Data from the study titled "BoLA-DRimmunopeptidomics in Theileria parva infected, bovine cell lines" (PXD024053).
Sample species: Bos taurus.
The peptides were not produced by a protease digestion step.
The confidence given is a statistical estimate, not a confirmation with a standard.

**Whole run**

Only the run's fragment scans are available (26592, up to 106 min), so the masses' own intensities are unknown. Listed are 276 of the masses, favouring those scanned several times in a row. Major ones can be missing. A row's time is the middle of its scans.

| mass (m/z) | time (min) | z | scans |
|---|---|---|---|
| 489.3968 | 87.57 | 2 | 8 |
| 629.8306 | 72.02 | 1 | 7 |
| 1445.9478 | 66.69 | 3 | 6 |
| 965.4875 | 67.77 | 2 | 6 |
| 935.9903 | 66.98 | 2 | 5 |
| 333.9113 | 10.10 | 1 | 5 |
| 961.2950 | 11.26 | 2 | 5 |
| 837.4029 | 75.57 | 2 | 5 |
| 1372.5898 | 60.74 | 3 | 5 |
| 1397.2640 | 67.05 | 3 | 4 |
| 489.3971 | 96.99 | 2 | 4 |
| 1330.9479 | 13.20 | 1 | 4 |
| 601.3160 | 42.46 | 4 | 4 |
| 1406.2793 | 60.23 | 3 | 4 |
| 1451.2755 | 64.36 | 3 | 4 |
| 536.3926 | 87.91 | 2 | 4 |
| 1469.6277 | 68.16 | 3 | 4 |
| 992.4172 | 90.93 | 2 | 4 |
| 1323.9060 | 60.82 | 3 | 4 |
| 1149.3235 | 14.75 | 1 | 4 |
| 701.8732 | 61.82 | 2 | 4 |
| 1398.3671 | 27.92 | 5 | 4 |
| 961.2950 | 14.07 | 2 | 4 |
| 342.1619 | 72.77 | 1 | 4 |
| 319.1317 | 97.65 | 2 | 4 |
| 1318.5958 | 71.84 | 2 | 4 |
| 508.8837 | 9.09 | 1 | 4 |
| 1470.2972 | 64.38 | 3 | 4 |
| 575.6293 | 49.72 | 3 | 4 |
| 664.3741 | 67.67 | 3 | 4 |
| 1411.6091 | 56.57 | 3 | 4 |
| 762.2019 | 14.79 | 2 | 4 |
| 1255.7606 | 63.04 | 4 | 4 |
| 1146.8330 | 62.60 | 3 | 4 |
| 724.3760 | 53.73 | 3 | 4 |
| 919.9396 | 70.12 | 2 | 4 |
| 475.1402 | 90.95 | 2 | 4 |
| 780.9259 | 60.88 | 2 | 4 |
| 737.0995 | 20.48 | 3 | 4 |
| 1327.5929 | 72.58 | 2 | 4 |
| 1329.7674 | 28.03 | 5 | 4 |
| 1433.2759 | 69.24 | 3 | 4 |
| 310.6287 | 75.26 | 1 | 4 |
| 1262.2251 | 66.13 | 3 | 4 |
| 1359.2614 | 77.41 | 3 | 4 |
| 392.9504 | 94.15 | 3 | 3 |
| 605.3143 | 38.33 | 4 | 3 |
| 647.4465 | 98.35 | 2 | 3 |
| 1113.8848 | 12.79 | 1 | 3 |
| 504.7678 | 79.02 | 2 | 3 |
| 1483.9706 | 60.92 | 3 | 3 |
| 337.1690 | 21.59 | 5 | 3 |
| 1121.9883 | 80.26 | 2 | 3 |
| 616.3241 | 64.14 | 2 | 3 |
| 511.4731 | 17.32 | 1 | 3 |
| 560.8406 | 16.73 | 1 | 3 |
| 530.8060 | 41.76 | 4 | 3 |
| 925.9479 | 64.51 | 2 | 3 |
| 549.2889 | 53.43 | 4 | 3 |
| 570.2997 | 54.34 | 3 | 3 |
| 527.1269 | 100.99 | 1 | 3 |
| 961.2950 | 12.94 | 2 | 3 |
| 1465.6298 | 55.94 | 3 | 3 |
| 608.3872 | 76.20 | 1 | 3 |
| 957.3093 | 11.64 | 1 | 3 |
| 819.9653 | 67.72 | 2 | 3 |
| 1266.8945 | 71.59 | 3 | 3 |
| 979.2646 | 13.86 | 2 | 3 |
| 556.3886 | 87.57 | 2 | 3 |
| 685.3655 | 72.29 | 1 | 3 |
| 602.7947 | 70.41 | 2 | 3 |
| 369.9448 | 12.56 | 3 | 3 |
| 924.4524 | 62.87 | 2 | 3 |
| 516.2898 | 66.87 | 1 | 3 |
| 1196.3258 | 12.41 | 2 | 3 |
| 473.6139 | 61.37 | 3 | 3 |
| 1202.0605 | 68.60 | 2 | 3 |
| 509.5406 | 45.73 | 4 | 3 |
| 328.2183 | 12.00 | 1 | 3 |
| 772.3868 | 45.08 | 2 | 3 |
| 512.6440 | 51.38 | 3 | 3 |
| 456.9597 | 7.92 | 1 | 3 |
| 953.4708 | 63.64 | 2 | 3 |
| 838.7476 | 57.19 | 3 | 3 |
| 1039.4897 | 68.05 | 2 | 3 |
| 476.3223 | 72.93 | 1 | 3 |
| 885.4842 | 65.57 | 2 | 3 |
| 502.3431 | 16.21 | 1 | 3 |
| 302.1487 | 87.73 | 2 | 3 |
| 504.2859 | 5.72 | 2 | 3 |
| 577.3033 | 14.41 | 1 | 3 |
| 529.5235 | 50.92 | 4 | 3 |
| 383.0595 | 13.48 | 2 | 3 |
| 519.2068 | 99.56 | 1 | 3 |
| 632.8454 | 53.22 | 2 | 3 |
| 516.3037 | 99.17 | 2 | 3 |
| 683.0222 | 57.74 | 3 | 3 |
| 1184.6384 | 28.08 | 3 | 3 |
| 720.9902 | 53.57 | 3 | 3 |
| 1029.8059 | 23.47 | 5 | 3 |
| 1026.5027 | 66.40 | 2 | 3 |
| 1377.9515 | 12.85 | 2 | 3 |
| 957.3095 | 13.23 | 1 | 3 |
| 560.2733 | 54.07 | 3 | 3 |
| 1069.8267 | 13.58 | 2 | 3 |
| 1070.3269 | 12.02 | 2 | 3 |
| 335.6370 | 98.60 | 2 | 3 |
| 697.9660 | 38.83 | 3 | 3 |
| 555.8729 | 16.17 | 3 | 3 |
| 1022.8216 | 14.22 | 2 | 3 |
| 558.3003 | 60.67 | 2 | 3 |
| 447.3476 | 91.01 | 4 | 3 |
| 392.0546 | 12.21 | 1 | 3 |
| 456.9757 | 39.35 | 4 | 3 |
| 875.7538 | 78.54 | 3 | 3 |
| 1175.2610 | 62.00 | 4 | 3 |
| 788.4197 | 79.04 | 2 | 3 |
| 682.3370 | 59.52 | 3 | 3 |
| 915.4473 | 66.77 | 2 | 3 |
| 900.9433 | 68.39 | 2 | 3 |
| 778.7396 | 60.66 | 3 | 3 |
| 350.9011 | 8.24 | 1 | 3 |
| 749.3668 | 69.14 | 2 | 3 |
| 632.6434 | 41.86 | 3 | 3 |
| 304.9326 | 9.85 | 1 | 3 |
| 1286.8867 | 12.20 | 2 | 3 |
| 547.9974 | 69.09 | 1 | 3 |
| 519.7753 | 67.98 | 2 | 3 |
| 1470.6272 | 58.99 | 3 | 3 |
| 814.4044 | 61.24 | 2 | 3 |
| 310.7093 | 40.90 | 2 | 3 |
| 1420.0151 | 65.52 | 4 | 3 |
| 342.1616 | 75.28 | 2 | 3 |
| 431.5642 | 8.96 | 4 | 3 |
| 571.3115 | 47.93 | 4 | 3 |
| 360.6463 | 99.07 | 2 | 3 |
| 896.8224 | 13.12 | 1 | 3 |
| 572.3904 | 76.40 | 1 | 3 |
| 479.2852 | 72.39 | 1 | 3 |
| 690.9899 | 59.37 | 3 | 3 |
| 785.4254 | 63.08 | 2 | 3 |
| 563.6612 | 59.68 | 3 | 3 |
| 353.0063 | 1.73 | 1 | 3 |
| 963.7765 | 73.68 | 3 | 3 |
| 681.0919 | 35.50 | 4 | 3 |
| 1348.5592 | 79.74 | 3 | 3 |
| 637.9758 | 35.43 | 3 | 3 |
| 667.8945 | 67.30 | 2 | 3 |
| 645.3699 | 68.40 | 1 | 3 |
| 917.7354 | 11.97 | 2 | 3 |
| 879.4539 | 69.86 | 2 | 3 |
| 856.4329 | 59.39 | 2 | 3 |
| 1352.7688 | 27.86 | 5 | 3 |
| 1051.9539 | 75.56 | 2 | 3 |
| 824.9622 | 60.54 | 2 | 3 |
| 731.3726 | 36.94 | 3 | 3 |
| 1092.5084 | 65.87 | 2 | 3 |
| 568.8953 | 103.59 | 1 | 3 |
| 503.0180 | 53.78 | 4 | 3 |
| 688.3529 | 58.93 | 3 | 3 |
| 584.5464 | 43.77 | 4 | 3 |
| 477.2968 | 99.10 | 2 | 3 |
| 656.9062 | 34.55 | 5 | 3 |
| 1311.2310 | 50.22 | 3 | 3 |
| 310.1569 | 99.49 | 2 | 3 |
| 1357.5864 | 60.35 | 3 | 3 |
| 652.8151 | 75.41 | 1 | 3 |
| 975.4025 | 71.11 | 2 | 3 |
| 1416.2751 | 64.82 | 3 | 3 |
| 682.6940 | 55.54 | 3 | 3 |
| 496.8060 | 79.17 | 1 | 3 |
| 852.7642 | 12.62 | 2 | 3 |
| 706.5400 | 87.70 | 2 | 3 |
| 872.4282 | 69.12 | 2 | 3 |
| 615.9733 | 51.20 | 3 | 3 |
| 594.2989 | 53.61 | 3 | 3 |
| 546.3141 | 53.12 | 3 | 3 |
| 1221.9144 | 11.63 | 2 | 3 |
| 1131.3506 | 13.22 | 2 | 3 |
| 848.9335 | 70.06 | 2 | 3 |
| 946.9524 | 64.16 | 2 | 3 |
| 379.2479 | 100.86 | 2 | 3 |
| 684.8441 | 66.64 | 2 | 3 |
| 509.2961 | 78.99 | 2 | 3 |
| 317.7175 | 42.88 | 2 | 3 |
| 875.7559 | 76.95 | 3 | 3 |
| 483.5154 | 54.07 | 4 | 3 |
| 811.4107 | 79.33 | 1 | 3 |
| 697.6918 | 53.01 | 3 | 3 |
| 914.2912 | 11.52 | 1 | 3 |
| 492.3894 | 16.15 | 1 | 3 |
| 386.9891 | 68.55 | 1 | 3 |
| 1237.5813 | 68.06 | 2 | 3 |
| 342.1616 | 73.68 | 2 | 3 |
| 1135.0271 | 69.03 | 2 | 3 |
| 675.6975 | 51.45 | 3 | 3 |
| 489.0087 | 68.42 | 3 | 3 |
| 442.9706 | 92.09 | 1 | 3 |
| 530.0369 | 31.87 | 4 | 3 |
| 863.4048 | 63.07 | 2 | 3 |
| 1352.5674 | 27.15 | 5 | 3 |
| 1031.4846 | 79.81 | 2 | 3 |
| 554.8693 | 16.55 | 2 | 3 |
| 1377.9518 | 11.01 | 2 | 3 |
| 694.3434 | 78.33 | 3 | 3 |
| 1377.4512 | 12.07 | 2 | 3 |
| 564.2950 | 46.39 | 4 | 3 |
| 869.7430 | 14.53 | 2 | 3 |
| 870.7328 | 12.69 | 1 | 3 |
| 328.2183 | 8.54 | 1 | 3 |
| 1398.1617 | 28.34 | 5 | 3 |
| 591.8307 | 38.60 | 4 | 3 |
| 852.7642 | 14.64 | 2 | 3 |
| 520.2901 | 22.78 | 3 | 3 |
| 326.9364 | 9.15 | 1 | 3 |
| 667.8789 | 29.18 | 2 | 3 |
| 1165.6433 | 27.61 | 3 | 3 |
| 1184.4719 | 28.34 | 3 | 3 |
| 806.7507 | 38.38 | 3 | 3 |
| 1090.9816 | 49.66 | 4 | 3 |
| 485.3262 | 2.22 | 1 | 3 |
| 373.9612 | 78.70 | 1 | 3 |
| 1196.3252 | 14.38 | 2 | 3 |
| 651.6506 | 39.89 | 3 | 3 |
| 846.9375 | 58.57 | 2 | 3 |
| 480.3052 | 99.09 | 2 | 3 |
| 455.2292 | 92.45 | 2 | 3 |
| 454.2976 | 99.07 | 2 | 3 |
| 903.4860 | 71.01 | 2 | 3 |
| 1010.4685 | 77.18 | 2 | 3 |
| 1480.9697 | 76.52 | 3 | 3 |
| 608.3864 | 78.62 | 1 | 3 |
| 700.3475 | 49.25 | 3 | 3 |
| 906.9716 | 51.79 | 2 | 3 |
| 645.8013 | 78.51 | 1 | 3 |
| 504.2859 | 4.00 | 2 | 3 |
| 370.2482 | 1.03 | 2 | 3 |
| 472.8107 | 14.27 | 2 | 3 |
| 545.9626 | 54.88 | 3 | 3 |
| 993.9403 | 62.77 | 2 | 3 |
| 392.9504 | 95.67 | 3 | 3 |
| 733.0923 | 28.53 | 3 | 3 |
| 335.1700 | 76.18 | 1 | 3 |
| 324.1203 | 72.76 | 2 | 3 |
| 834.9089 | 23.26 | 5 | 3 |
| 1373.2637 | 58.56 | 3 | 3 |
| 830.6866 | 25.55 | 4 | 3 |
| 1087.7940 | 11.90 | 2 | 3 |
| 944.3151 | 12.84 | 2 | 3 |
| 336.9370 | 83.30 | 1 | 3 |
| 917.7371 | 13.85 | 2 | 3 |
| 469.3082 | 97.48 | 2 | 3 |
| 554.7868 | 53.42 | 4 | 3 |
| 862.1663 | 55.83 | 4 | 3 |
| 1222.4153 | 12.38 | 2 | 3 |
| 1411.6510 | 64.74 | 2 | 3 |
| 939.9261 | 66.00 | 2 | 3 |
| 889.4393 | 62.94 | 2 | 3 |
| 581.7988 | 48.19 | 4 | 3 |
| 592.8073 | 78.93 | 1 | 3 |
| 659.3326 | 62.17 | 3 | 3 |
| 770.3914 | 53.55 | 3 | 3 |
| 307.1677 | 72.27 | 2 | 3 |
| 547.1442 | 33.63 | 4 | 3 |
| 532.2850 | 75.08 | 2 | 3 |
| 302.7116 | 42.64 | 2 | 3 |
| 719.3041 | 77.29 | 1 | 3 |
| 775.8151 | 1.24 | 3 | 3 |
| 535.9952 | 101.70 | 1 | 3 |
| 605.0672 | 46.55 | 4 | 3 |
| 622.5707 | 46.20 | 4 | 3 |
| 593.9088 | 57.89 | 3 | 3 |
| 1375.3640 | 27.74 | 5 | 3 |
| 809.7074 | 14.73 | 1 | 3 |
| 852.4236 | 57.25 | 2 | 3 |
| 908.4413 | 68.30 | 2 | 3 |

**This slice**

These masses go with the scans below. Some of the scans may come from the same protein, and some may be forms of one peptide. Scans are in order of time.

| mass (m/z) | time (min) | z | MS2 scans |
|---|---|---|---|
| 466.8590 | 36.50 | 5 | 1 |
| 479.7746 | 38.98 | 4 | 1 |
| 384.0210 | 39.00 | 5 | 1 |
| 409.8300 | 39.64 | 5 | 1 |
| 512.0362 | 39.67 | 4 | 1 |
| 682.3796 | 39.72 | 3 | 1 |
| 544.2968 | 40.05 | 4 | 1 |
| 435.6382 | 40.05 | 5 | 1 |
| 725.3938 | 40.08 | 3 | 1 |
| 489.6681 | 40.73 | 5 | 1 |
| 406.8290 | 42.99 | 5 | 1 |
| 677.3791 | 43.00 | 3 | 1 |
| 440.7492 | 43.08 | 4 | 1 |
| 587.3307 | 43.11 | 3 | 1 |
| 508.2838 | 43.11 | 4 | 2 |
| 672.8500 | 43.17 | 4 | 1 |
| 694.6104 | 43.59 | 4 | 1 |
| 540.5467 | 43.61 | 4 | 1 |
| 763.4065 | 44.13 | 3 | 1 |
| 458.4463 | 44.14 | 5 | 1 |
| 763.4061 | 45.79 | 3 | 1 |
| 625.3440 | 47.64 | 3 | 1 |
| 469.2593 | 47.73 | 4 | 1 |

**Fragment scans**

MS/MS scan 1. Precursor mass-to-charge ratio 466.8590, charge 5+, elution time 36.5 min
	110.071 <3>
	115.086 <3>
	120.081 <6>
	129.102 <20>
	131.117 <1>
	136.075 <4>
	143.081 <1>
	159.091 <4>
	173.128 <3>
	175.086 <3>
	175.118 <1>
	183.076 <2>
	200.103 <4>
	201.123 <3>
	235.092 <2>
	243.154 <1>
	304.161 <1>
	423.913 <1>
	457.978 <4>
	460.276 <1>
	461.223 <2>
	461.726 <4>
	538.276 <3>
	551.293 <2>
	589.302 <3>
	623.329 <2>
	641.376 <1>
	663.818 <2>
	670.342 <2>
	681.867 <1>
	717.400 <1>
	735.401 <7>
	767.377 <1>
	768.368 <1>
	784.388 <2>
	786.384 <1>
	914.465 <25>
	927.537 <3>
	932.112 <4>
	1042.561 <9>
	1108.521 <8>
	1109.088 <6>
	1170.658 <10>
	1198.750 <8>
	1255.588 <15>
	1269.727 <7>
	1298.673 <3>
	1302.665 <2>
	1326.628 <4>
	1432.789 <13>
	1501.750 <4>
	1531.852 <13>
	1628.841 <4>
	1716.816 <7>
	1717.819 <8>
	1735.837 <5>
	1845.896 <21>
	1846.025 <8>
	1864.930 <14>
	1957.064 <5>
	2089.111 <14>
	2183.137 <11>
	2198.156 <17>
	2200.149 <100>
Putative IDs: {"IQNEWKVYVKKPLDREER": 0.99}
Interpreted peaks:
ion	m/z
immonium Y	136.08
immonium W	159.09
y1	175.12
y2	304.16
y10(3+)	423.91
y4	589.30
y7	914.47
y8	1042.56
y17(2+)	1109.09
y9	1170.66
y10	1269.73
y11	1432.79
y12	1531.85
y14	1846.03
y15-18	1957.06
y16	2089.11
y17-17	2200.15

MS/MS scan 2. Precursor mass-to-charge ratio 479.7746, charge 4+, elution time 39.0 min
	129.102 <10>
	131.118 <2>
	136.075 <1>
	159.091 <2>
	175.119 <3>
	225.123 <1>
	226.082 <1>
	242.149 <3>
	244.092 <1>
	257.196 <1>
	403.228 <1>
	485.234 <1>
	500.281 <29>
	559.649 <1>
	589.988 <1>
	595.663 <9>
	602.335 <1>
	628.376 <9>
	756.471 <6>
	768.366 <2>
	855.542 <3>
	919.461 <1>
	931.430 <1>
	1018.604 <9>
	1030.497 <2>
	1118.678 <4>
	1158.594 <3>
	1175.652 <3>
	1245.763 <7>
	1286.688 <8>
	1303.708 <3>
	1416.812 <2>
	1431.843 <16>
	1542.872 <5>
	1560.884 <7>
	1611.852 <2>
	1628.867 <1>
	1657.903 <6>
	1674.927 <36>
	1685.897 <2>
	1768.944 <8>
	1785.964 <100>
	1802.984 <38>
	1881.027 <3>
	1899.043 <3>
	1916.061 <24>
Compared with scan 1, the neutral mass is about 414.19 Da lighter. The peaks in common include scan 1's y1. Shifted by that mass: that scan's y7 to 500.28 (y4 here), y8 to 628.38 (y5 here), y9 to 756.47 (y6 here), y10 to 855.54 (y7 here), y11 to 1018.60 (y8 here).
Putative IDs: {"IQNEWKVYVKKPLDR": 0.99}
Interpreted peaks:
ion	m/z
immonium Y	136.08
immonium W	159.09
y1	175.12
b2-17	225.12
NE-18 internal	226.08
b2	242.15
NE internal	244.09
KK internal	257.20
y3	403.23
b4	485.23
y4	500.28
y5	628.38
y6	756.47
y7	855.54
y8	1018.60
y10	1245.76
y11	1431.84
y12-18	1542.87
y12	1560.88
y13-17	1657.90
y13	1674.93
y14-17	1785.96
y14	1802.98
p	1916.06

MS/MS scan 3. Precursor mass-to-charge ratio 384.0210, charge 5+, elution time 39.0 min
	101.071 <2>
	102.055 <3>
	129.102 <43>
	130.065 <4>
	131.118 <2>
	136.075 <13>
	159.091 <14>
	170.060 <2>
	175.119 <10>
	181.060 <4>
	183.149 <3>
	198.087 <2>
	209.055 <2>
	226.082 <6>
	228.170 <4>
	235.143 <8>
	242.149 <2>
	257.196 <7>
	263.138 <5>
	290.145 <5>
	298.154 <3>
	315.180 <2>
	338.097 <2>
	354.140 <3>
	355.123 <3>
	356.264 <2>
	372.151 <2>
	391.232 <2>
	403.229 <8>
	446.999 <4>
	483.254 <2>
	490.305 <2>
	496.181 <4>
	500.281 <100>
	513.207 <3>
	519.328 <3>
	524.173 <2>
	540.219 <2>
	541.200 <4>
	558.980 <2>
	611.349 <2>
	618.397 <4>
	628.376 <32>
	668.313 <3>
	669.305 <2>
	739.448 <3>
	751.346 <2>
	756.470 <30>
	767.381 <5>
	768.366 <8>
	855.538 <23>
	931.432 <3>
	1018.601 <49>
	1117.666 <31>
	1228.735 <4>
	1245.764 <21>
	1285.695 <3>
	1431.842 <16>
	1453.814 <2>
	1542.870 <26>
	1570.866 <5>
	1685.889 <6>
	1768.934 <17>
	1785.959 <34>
The same neutral mass as scan 2, at another charge and at about the same time. Shared peaks include that scan's y3, y4, y5, y6, y7, y8, y10 and y11.
Putative IDs: {"IQNEWKVYVKKPLDR": 0.99}
Interpreted peaks:
ion	m/z
immonium Q	101.07
immonium E	102.06
immonium Y	136.08
immonium W	159.09
y1	175.12
KV internal	228.17
VY-28 internal	235.14
b2	242.15
KK internal	257.20
VY internal	263.14
y2	290.15
WK internal	315.18
QNE-18 internal	354.14
VKK internal	356.26
QNE internal	372.15
KVY internal	391.23
y3	403.23
y4-17	483.25
y4	500.28
YVKK internal	519.33
y13(3+)	558.98
y5-17	611.35
y5	628.38
y6-17	739.45
y6	756.47
y7	855.54
y8	1018.60
y9	1117.67
y10-17	1228.74
y10	1245.76
y11	1431.84
y12-18	1542.87
y14-17	1785.96

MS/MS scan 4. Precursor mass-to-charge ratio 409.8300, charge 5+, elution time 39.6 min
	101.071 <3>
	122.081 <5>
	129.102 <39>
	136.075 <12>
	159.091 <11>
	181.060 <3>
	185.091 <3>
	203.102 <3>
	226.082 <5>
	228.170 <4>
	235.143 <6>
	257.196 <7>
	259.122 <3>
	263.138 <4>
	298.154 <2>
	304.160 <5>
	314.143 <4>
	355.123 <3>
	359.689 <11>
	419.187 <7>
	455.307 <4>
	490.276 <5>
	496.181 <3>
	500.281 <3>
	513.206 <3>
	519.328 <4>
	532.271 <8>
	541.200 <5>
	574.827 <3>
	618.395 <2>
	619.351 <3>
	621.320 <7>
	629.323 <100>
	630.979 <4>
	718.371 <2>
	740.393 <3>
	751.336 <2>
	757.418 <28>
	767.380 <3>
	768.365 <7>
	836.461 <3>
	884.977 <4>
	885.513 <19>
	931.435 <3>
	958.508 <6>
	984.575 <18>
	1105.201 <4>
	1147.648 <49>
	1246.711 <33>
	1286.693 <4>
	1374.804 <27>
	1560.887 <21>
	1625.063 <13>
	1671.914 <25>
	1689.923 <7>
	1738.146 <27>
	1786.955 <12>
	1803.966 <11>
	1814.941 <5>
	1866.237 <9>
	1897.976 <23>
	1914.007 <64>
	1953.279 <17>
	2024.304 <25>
Relative to scan 2, this peptide measures about 129.04 Da heavier. Moved by the same mass: scan 2's y1 to 304.16 (y2 here), y3 to 532.27 (y4 here), y4 to 629.32 (y5 here), y5 to 757.42 (y6 here), y6 to 885.51 (y7 here).
Putative IDs: {"IQNEWKVYVKKPLDRE": 0.99}
Interpreted peaks:
ion	m/z
immonium Q	101.07
immonium Y	136.08
immonium W	159.09
KV internal	228.17
VY-28 internal	235.14
KK internal	257.20
VY internal	263.14
y2	304.16
y3	419.19
YVKK internal	519.33
y4	532.27
y5	629.32
y6-17	740.39
y6	757.42
y13-18(2+)	836.46
y7	885.51
y8	984.58
y9	1147.65
y10	1246.71
y11	1374.80
y12	1560.89
y13-18	1671.91
y13	1689.92
y14-17	1786.96
y14	1803.97
y15-18	1914.01

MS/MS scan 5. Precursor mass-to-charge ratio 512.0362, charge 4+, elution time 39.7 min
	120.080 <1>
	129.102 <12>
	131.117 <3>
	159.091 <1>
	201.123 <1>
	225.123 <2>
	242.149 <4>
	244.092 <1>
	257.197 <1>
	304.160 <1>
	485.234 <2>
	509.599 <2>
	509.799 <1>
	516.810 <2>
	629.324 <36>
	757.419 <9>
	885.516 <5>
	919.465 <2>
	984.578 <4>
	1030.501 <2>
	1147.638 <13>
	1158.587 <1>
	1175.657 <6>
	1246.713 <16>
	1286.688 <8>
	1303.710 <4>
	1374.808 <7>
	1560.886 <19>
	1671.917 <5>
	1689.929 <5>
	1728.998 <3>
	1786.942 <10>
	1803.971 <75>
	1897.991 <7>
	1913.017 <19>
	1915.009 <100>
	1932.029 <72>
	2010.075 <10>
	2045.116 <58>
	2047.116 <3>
The same neutral mass as scan 4, in a different charge state and at about the same time. Shared peaks include scan 4's y7, y8, y9, y10, y11, y12, y13 and y14.
Putative IDs: {"IQNEWKVYVKKPLDRE": 0.99}
Interpreted peaks:
ion	m/z
immonium W	159.09
b2-17	225.12
b2	242.15
NE internal	244.09
KK internal	257.20
y2	304.16
b4	485.23
y5	629.32
y6	757.42
y7	885.52
y8	984.58
y9	1147.64
y10	1246.71
y11	1374.81
y12	1560.89
y13-18	1671.92
y13	1689.93
y14-17	1786.94
y14	1803.97
y15-17	1915.01
y15	1932.03
p	2045.12

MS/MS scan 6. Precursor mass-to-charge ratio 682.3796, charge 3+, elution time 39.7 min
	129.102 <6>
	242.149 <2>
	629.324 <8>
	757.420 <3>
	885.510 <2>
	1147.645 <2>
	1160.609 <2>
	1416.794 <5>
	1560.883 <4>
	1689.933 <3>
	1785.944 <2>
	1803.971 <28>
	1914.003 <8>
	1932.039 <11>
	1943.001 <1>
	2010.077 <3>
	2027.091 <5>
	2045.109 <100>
The same neutral mass as scan 5, in a different charge state and at about the same time. The peaks in common include scan 5's y5, y6, y7, y9, y12, y13, y14 and y15.
Putative IDs: {"IQNEWKVYVKKPLDRE": 0.99}
Interpreted peaks:
ion	m/z
b2	242.15
y5	629.32
y6	757.42
y7	885.51
y9	1147.65
b9	1160.61
b11	1416.79
y12	1560.88
y13	1689.93
y14	1803.97
y15	1932.04
p	2045.11

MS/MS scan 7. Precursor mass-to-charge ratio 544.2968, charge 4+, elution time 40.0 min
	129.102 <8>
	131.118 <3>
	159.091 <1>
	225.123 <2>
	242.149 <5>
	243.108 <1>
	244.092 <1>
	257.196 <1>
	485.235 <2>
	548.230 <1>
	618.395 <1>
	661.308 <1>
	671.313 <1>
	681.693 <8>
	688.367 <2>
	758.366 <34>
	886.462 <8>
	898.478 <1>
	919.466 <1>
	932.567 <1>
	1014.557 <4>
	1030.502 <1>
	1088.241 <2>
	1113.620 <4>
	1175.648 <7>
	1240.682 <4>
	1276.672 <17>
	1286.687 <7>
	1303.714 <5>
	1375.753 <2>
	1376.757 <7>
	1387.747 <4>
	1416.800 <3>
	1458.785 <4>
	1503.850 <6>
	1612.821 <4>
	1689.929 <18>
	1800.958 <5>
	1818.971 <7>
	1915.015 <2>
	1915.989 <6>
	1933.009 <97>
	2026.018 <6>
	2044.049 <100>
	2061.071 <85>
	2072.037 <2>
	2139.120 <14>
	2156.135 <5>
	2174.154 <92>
Against scan 6, this peptide measures about 129.04 Da heavier. The peaks in common include that scan's b2 and b11. Shifted by that mass: scan 6's y5 to 758.37 (y6 here), y6 to 886.46 (y7 here), y7 to 1014.56 (y8 here), y12 to 1689.93 (y13 here), y13 to 1818.97 (y14 here).
Putative IDs: {"IQNEWKVYVKKPLDREE": 0.99}
Interpreted peaks:
ion	m/z
immonium W	159.09
b2-17	225.12
b2	242.15
QN internal	243.11
NE internal	244.09
KK internal	257.20
b4	485.24
y4	548.23
y5	661.31
b5	671.31
y6	758.37
y7	886.46
b7	898.48
y8	1014.56
y9	1113.62
y11	1375.75
b11	1416.80
y12	1503.85
y13	1689.93
y14-18	1800.96
y14	1818.97
y15-18	1915.02
y15-17	1915.99
y15	1933.01
y16-17	2044.05
y16	2061.07
p	2174.15

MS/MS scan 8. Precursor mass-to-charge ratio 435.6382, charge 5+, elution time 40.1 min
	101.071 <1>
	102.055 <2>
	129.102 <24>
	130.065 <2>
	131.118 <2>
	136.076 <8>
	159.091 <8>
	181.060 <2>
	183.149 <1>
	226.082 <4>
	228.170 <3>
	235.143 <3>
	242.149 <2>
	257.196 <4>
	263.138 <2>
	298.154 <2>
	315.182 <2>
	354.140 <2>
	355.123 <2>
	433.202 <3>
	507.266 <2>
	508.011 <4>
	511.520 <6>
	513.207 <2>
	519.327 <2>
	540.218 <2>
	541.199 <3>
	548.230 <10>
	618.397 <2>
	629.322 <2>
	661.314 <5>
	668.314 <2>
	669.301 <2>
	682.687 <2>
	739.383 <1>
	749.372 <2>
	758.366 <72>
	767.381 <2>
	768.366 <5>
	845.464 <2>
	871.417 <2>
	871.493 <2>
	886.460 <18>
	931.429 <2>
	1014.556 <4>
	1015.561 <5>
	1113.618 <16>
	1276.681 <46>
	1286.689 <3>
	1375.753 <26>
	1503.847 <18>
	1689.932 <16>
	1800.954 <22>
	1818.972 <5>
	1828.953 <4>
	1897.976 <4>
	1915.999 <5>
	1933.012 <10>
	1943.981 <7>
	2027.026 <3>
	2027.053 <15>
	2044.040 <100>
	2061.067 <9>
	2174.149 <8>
Same neutral mass as scan 7, in a different charge state and at about the same time. Shared peaks include scan 7's y8, y9, y11, y12, y13, y14, y15 and y16.
Putative IDs: {"IQNEWKVYVKKPLDREE": 0.99}
Interpreted peaks:
ion	m/z
immonium Q	101.07
immonium E	102.06
immonium Y	136.08
immonium W	159.09
KV internal	228.17
VY-28 internal	235.14
b2	242.15
KK internal	257.20
VY internal	263.14
WK internal	315.18
y3	433.20
YVKK internal	519.33
y4	548.23
y5	661.31
y6	758.37
y13(2+)	845.46
y7	886.46
y8	1014.56
y9	1113.62
y10	1276.68
y11	1375.75
y12	1503.85
y13	1689.93
y14-18	1800.95
y14	1818.97
y15-17	1916.00
y15	1933.01
y16-17	2044.04
y16	2061.07
p	2174.15

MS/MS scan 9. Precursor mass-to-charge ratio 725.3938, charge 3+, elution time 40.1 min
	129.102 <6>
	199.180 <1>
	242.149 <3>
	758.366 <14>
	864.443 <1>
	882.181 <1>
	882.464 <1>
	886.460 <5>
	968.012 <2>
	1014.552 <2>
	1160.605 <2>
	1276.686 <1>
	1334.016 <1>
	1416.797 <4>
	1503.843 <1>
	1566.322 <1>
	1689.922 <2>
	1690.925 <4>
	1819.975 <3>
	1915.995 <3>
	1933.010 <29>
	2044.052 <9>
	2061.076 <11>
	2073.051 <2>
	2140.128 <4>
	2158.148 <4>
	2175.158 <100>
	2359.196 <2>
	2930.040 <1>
Same neutral mass as scan 7, at another charge and at about the same time. Shared peaks include scan 7's b11, y6, y7, y8, y12, y13, y15 and y16.
Putative IDs: {"IQNEWKVYVKKPLDREE": 0.99}
Interpreted peaks:
ion	m/z
b2	242.15
y6	758.37
y7	886.46
y8	1014.55
b9	1160.61
y10	1276.69
b11	1416.80
y12	1503.84
y13	1689.92
y13+i	1690.93
y15-17	1916.00
y15	1933.01
y16-17	2044.05
y16	2061.08

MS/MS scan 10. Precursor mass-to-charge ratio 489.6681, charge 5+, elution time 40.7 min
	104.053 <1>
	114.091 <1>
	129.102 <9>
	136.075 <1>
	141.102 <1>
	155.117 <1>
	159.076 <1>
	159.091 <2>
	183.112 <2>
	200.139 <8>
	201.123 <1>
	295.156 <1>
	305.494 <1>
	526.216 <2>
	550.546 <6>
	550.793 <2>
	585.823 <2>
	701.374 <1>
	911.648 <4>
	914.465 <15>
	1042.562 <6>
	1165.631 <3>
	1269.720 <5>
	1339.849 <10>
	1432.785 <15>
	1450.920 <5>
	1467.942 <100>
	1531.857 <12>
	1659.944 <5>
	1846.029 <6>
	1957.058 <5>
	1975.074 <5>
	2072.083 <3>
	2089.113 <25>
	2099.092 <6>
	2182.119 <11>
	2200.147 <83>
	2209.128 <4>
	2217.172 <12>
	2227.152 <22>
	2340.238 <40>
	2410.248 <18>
Compared with scan 1, the neutral mass is about 114.05 Da heavier. Recurring here: scan 1's y7, y8, y10, y11, y12, y14 and y16.
Putative IDs: {"NIQNEWKVYVKKPLDREER": 0.99}
Interpreted peaks:
ion	m/z
immonium Y	136.08
immonium W	159.09
a2	200.14
y4(2+)	295.16
y7(3+)	305.49
y7	914.47
y8	1042.56
y18(2+)	1165.63
y10	1269.72
y11	1432.79
y12	1531.86
y13	1659.94
y14	1846.03
y15-18	1957.06
y15	1975.07
y16-17	2072.08
y16	2089.11
y17-17	2200.15
y17	2217.17

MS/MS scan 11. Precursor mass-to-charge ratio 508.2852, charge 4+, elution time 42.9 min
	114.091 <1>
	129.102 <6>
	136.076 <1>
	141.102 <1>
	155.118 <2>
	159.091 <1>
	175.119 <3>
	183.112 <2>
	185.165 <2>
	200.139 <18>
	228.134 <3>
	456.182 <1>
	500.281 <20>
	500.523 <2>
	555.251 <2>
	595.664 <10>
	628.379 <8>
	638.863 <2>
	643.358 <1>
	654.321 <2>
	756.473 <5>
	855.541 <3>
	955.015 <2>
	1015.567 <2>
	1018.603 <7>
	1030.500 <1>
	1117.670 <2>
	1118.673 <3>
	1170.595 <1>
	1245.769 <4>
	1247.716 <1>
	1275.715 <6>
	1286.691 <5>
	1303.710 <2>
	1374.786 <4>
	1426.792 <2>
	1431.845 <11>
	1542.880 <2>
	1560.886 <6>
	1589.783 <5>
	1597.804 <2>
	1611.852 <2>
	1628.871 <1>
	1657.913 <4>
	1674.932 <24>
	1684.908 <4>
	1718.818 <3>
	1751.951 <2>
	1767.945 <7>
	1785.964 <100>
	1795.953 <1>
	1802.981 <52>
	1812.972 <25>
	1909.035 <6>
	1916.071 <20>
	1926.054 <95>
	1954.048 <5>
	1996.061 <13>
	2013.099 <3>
Against scan 2, the neutral mass is about 114.04 Da heavier. The peaks in common include scan 2's y6, y7, y8, y10, y11, y12, y13 and y14.
Putative IDs: {"NIQNEWKVYVKKPLDR": 0.99}
Interpreted peaks:
ion	m/z
immonium Y	136.08
immonium W	159.09
y1	175.12
a2	200.14
b2	228.13
y4	500.28
y5	628.38
y6	756.47
y7	855.54
p(2+)	1015.57
y8	1018.60
y9	1117.67
y10	1245.77
y11	1431.85
y12-18	1542.88
y12	1560.89
y13-17	1657.91
y13	1674.93
y14-17	1785.96
y14	1802.98
y15	1916.07

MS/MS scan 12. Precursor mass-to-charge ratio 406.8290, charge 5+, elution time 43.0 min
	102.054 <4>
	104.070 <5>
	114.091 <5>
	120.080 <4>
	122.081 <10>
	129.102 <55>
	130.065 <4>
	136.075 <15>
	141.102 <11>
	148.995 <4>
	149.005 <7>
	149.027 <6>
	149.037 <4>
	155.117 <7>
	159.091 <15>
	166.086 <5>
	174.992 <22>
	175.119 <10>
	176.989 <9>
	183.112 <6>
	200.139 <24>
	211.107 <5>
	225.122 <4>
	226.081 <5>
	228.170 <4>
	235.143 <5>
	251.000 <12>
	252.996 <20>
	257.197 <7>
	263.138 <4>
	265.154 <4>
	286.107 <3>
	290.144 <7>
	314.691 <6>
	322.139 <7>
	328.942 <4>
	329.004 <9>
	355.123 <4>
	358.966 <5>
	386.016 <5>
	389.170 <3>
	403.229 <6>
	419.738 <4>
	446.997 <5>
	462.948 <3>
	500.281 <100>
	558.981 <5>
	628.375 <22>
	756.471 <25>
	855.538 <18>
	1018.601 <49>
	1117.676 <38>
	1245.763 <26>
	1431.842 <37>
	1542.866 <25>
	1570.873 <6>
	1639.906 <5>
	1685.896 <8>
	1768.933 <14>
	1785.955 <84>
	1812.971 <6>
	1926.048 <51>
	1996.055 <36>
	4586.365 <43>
Same neutral mass as scan 11, at another charge and at about the same time. Shared peaks include scan 11's y4, y5, y6, y7, y8, y9, y10 and y11.
Putative IDs: {"NIQNEWKVYVKKPLDR": 0.99}
Interpreted peaks:
ion	m/z
immonium E	102.05
immonium Y	136.08
immonium W	159.09
y1	175.12
a2	200.14
b2-17	211.11
KV internal	228.17
VY-28 internal	235.14
KK internal	257.20
VY internal	263.14
y2	290.14
y5(2+)	314.69
y3	403.23
y4	500.28
y13(3+)	558.98
y5	628.38
y6	756.47
y7	855.54
y8	1018.60
y9	1117.68
y10	1245.76
y11	1431.84
y12-18	1542.87
y14-17	1785.96

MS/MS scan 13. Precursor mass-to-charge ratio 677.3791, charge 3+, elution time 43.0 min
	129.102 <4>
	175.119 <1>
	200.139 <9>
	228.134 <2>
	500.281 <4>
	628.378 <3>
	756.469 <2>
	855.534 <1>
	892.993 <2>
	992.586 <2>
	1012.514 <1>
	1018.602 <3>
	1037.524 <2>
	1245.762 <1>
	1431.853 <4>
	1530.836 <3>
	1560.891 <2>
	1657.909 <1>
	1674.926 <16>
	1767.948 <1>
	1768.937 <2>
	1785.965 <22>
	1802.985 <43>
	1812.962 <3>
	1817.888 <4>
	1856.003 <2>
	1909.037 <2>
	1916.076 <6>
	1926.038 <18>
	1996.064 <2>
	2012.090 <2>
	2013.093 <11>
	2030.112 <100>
Same neutral mass as scan 11, in a different charge state and at about the same time. The peaks in common include scan 11's y7, y8, y10, y11, y12, y13, y14 and y15.
Putative IDs: {"NIQNEWKVYVKKPLDR": 0.99}
Interpreted peaks:
ion	m/z
y1	175.12
a2	200.14
b2	228.13
y4	500.28
y5	628.38
y6	756.47
y7	855.53
y14-18(2+)	892.99
b8	1012.51
y8	1018.60
y10	1245.76
y11	1431.85
b12	1530.84
y12	1560.89
y13-17	1657.91
y13	1674.93
y14-17	1785.97
y14	1802.99
b15	1856.00
y15	1916.08
p	2030.11

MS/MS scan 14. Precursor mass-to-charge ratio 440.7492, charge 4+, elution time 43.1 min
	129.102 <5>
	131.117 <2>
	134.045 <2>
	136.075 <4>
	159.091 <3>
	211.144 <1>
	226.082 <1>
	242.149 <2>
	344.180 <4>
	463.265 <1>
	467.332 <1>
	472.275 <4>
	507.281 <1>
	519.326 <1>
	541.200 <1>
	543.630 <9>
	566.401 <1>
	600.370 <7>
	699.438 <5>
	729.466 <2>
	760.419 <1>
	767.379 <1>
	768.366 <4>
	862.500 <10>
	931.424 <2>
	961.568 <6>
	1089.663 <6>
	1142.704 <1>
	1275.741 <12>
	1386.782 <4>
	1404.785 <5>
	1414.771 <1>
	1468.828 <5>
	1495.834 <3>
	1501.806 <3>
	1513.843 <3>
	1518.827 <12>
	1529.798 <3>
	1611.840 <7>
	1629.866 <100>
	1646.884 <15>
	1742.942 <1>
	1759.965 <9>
Against scan 3, this peptide measures about 156.10 Da lighter. The peaks in common include that scan's b2. Shifted by that mass: that scan's y2 to 134.05 (y1 here), y4 to 344.18 (y3 here), y5 to 472.28 (y4 here), y6 to 600.37 (y5 here), y7 to 699.44 (y6 here).
Putative IDs: {"IQNEWKVYVKKPLD": 0.99}
Interpreted peaks:
ion	m/z
y1	134.05
immonium Y	136.08
immonium W	159.09
PL internal	211.14
b2	242.15
y3	344.18
KKPL internal	467.33
y4	472.28
YVKK internal	519.33
y5	600.37
y6	699.44
y7	862.50
y8	961.57
y9	1089.66
y10	1275.74
y11-18	1386.78
y11	1404.79
b12-18	1495.83
y12-17	1501.81
b12	1513.84
y12	1518.83
y13-17	1629.87
y13	1646.88
p	1759.97

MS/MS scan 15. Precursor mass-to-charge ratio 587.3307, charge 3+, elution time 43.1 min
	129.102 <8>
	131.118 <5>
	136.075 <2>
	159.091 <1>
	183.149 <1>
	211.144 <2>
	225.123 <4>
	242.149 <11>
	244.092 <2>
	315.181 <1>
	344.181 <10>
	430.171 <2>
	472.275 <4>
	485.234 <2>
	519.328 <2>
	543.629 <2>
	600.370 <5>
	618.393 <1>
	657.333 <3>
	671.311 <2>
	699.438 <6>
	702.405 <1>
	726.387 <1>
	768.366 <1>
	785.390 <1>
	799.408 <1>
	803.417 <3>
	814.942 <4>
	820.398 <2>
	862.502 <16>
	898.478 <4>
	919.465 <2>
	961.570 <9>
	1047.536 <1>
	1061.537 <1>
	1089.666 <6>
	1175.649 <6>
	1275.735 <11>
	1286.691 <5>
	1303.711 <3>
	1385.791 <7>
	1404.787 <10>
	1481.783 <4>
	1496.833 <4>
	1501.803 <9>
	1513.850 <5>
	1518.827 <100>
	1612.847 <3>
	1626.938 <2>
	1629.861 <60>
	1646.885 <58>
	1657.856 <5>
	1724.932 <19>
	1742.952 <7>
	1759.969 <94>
Same neutral mass as scan 14, at another charge and at about the same time. Shared peaks include scan 14's y6, y7, y8, y9, y10, y11, y12 and y13.
Putative IDs: {"IQNEWKVYVKKPLD": 0.99}
Interpreted peaks:
ion	m/z
immonium Y	136.08
immonium W	159.09
PL-28 internal	183.15
PL internal	211.14
b2-17	225.12
b2	242.15
NE internal	244.09
WK internal	315.18
y3	344.18
NEW internal	430.17
y4	472.28
b4	485.23
YVKK internal	519.33
y5	600.37
b5	671.31
y6	699.44
b6	799.41
y13-18(2+)	814.94
y7	862.50
b7	898.48
y8	961.57
b8	1061.54
y9	1089.67
y10	1275.74
y11	1404.79
b12-17	1496.83
y12-17	1501.80
b12	1513.85
y12	1518.83
b13	1626.94
y13-17	1629.86
y13	1646.89
p	1759.97

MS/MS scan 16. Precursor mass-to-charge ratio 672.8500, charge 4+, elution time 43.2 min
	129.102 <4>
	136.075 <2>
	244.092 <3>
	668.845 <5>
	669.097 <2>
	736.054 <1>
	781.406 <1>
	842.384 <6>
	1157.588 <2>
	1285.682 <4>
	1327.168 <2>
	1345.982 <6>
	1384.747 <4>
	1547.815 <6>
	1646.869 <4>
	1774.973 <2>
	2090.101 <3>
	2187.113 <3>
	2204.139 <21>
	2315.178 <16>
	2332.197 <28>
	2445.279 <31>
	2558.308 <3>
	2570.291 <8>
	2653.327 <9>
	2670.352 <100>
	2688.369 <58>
Putative IDs: {"ENIQNEWKVYVKKPLDREERD": 0.99}
Interpreted peaks:
ion	m/z
immonium Y	136.08
b2	244.09
y9	1157.59
y10	1285.68
y11	1384.75
y12	1547.82
y13	1646.87
y14	1774.97
y16	2090.10
y17-17	2187.11
y17	2204.14
y18-17	2315.18
y18	2332.20
y19	2445.28
p	2688.37

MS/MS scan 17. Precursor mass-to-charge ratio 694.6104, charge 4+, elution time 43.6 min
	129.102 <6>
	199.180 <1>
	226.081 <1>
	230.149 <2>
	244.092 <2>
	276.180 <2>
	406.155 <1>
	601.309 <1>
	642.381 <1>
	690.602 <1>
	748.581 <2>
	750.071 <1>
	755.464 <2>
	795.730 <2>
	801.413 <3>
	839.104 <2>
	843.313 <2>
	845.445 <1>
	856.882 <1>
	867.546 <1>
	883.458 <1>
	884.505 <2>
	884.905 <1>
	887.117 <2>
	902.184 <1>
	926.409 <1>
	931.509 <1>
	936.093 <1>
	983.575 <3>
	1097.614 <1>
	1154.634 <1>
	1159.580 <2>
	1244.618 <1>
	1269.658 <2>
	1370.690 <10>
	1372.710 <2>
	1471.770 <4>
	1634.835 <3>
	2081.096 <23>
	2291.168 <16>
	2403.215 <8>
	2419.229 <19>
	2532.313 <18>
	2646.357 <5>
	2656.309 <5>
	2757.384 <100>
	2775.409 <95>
Compared with scan 16, this peptide measures about 87.04 Da heavier. Recurring here: that scan's b2. Shifted by that mass: that scan's y9 to 1244.62 (y10 here), y10 to 1372.71 (y11 here), y11 to 1471.77 (y12 here), y12 to 1634.84 (y13 here), y17 to 2291.17 (y18 here).
Putative IDs: {"ENIQNEWKVYVKKPLDREERDS": 0.90}
Interpreted peaks:
ion	m/z
b2-18	226.08
b2	244.09
y15(2+)	931.51
y10	1244.62
b20-17(2+)	1269.66
y11	1372.71
y12	1471.77
y13	1634.84
y18	2291.17
y19	2419.23
y20	2532.31
y21	2646.36
p	2775.41

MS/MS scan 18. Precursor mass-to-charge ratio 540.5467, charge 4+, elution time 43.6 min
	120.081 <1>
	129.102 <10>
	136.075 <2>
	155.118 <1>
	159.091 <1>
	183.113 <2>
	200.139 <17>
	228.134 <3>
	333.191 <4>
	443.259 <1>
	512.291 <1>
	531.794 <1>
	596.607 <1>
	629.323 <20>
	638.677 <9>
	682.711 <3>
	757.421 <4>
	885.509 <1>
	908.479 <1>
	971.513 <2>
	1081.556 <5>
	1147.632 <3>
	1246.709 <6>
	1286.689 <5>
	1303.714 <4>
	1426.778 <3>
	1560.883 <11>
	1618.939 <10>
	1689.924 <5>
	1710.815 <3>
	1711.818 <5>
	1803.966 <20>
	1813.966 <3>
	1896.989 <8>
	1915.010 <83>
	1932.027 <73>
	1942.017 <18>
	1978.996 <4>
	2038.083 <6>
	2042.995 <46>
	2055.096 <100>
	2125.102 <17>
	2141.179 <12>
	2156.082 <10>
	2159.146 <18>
Relative to scan 6, this peptide measures about 114.04 Da heavier. Shared peaks include that scan's y5, y6, y7, y9, y12, y13, y14 and y15.
Putative IDs: {"NIQNEWKVYVKKPLDRE": 0.99}
Interpreted peaks:
ion	m/z
immonium Y	136.08
immonium W	159.09
a2	200.14
b2	228.13
y7(2+)	443.26
y5	629.32
y6	757.42
y7	885.51
y9	1147.63
y10	1246.71
y12	1560.88
y13	1689.92
y14	1803.97
y15-17	1915.01
y15	1932.03
p	2159.15

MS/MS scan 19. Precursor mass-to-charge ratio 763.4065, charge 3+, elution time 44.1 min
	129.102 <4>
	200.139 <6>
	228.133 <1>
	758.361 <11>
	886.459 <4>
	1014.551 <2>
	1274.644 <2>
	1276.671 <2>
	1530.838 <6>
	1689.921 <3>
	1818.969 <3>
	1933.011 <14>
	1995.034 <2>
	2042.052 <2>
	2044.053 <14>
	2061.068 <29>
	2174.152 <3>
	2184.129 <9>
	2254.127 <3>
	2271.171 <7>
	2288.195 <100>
Compared with scan 9, this peptide measures about 114.04 Da heavier. Shared peaks include that scan's y6, y7, y8, y13, y15 and y16. Moved by the same mass: scan 9's b9 to 1274.64 (b10 here), b11 to 1530.84 (b12 here).
Putative IDs: {"NIQNEWKVYVKKPLDREE": 0.99}
Interpreted peaks:
ion	m/z
a2	200.14
b2	228.13
y6	758.36
y7	886.46
y8	1014.55
b10	1274.64
b12	1530.84
y13	1689.92
y14	1818.97
y15	1933.01
y16-17	2044.05
y16	2061.07
y17	2174.15
p	2288.20

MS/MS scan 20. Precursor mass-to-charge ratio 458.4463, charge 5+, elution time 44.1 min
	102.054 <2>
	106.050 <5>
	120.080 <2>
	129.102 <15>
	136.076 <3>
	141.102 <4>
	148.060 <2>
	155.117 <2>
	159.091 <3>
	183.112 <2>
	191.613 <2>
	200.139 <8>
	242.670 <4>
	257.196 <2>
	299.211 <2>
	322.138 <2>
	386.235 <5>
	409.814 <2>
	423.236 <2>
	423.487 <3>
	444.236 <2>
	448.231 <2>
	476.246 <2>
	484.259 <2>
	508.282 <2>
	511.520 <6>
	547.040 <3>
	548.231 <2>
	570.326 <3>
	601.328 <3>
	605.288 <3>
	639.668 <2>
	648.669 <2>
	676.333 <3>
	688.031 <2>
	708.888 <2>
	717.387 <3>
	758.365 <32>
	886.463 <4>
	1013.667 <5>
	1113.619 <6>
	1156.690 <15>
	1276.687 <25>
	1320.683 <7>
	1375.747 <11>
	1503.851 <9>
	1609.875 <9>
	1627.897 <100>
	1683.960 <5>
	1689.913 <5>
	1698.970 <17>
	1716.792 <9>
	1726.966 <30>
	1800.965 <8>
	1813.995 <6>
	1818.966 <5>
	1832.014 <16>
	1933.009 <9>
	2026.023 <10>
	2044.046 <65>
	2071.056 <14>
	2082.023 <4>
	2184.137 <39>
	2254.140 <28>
The same neutral mass as scan 19, in a different charge state and at about the same time. The peaks in common include scan 19's y6, y7, y13, y14 and y15.
Putative IDs: {"NIQNEWKVYVKKPLDREE": 0.99}
Interpreted peaks:
ion	m/z
immonium E	102.05
immonium Y	136.08
y1	148.06
immonium W	159.09
a2	200.14
KK internal	257.20
b7-18(2+)	448.23
y4	548.23
y6	758.37
y7	886.46
y9	1113.62
y10	1276.69
y11	1375.75
y12	1503.85
b13-18	1609.88
b13	1627.90
y13	1689.91
y14-18	1800.97
y14	1818.97
y15	1933.01
y16-17	2044.05
Further peaks fit a co-eluting peptide: RKNILRFLDAERDVS/4 at m/z 458.76, with y1 106.05, y4 476.25, y5 605.29, b9 1156.69, y11 1320.68, b14 1726.97

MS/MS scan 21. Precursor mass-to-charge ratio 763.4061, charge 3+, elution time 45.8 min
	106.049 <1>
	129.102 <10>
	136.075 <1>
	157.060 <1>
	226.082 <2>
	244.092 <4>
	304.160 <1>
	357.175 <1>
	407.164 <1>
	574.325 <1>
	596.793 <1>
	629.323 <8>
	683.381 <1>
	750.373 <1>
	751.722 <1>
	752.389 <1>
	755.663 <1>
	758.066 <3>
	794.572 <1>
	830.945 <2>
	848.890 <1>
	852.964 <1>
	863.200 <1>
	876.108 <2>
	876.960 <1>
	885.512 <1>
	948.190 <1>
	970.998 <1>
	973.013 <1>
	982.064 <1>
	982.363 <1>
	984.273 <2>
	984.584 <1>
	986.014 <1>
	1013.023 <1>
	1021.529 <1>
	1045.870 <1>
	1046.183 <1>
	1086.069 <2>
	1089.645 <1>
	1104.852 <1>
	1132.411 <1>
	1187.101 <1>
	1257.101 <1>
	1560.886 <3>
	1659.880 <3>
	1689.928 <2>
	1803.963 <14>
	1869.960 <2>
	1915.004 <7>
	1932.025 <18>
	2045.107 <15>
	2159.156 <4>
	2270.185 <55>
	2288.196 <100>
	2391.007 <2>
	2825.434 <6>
Relative to scan 18, this peptide measures about 129.04 Da heavier. The peaks in common include that scan's y5, y7, y12, y13, y14 and y15. Shifted by that mass: that scan's b2 to 357.18 (b3 here).
Putative IDs: {"ENIQNEWKVYVKKPLDRE": 0.99}
Interpreted peaks:
ion	m/z
immonium Y	136.08
b2-18	226.08
b2	244.09
y2	304.16
b3	357.18
y9(2+)	574.33
y5	629.32
y7	885.51
y8	984.58
y12	1560.89
b13	1659.88
y13	1689.93
y14	1803.96
y15-17	1915.00
y15	1932.03
y16	2045.11
y17	2159.16
p	2288.20

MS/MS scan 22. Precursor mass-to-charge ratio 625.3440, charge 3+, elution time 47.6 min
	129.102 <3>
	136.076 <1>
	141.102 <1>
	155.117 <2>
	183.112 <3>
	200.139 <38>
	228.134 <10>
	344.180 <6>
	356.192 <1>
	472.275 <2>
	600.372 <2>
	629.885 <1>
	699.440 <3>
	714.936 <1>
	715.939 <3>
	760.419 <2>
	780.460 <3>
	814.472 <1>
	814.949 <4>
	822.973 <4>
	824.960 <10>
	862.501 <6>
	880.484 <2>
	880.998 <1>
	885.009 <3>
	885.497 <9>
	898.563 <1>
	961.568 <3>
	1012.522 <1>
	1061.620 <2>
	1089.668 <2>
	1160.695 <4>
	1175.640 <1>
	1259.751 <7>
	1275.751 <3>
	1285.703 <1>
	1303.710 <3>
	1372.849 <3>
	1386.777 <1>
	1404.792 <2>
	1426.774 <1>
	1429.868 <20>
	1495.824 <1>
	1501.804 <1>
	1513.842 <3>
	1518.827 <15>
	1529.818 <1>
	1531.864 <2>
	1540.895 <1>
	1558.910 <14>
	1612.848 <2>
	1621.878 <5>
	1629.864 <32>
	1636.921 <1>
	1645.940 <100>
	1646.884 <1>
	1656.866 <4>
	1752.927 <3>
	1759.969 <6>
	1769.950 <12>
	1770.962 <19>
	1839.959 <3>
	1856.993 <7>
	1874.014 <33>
Against scan 15, the neutral mass is about 114.04 Da heavier. Shared peaks include that scan's y6, y7, y8, y9, y10, y11, y12 and y13. Shifted by that mass: scan 15's b2 to 356.19 (b3 here), b7 to 1012.52 (b8 here).
Putative IDs: {"NIQNEWKVYVKKPLD": 0.99}
Interpreted peaks:
ion	m/z
immonium Y	136.08
a2	200.14
b2	228.13
y3	344.18
b3	356.19
y4	472.28
y5	600.37
y6	699.44
y13-18(2+)	814.95
y7	862.50
y14(2+)	880.48
y8	961.57
b8	1012.52
y9	1089.67
y10	1275.75
y11-18	1386.78
y11	1404.79
y12-17	1501.80
y12	1518.83
y13-17	1629.86
y13	1646.88
y14	1759.97
p	1874.01

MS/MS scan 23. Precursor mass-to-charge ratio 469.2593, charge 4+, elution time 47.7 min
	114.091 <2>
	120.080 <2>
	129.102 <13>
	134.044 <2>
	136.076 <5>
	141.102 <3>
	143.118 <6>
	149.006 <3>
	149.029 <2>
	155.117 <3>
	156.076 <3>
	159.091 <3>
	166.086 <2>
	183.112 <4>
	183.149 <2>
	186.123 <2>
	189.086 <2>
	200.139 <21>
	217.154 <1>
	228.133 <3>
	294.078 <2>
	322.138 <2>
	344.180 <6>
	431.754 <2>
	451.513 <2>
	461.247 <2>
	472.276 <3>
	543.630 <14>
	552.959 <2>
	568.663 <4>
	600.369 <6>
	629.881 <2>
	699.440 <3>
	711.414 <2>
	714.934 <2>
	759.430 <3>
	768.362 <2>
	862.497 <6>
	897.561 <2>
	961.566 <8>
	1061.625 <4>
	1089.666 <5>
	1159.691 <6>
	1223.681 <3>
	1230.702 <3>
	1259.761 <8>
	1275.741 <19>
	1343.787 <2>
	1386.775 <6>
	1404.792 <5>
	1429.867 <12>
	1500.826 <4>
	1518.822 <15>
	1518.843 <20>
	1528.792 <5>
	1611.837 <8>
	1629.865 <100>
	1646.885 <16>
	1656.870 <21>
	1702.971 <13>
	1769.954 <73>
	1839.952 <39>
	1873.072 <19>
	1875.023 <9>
The same neutral mass as scan 22, at another charge and at about the same time. The peaks in common include that scan's y6, y7, y8, y9, y10, y11, y12 and y13.
Putative IDs: {"NIQNEWKVYVKKPLD": 0.99}
Interpreted peaks:
ion	m/z
y1	134.04
immonium Y	136.08
immonium W	159.09
a2	200.14
b2	228.13
y3	344.18
y7(2+)	431.75
y4	472.28
y5	600.37
y6	699.44
y7	862.50
y8	961.57
y9	1089.67
y10	1275.74
y11-18	1386.78
y11	1404.79
y12-18	1500.83
y12	1518.82
y13-17	1629.87
y13	1646.89

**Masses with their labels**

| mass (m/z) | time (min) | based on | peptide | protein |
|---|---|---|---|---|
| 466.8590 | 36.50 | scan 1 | IQNEWKVYVKKPLDREER | FAT1 |
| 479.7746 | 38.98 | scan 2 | IQNEWKVYVKKPLDR | FAT1 |
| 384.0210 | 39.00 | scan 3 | IQNEWKVYVKKPLDR | FAT1 |
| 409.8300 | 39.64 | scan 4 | IQNEWKVYVKKPLDRE | FAT1 |
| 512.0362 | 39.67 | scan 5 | IQNEWKVYVKKPLDRE | FAT1 |
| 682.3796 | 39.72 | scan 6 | IQNEWKVYVKKPLDRE | FAT1 |
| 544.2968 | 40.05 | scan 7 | IQNEWKVYVKKPLDREE | FAT1 |
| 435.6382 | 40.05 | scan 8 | IQNEWKVYVKKPLDREE | FAT1 |
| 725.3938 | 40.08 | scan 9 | IQNEWKVYVKKPLDREE | FAT1 |
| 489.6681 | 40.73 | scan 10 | NIQNEWKVYVKKPLDREER | FAT1 |
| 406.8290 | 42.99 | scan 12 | NIQNEWKVYVKKPLDR | FAT1 |
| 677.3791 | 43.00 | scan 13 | NIQNEWKVYVKKPLDR | FAT1 |
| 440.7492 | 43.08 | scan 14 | IQNEWKVYVKKPLD | FAT1 |
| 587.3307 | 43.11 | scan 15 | IQNEWKVYVKKPLD | FAT1 |
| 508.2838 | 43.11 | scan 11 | NIQNEWKVYVKKPLDR | FAT1 |
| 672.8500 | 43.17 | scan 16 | ENIQNEWKVYVKKPLDREERD | FAT1 |
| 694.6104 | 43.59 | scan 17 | ENIQNEWKVYVKKPLDREERDS | FAT1 |
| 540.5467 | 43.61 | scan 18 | NIQNEWKVYVKKPLDRE | FAT1 |
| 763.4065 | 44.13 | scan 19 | NIQNEWKVYVKKPLDREE | FAT1 |
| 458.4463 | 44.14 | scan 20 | NIQNEWKVYVKKPLDREE | FAT1 |
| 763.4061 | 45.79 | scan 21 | ENIQNEWKVYVKKPLDRE | FAT1 |
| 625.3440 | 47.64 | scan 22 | NIQNEWKVYVKKPLD | FAT1 |
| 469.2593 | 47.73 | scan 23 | NIQNEWKVYVKKPLD | FAT1 |

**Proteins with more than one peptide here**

- Scans 1, 2, 3, 4, 5, 6, 7, 8, 9, 10, 11, 12, 13, 14, 15, 16, 17, 18, 19, 20, 21, 22 and 23: 13 peptides of FAT atypical cadherin 1 (FAT1, A0A3Q1M5W5). These scans cover residues 2970-2991 of its 4600 residues.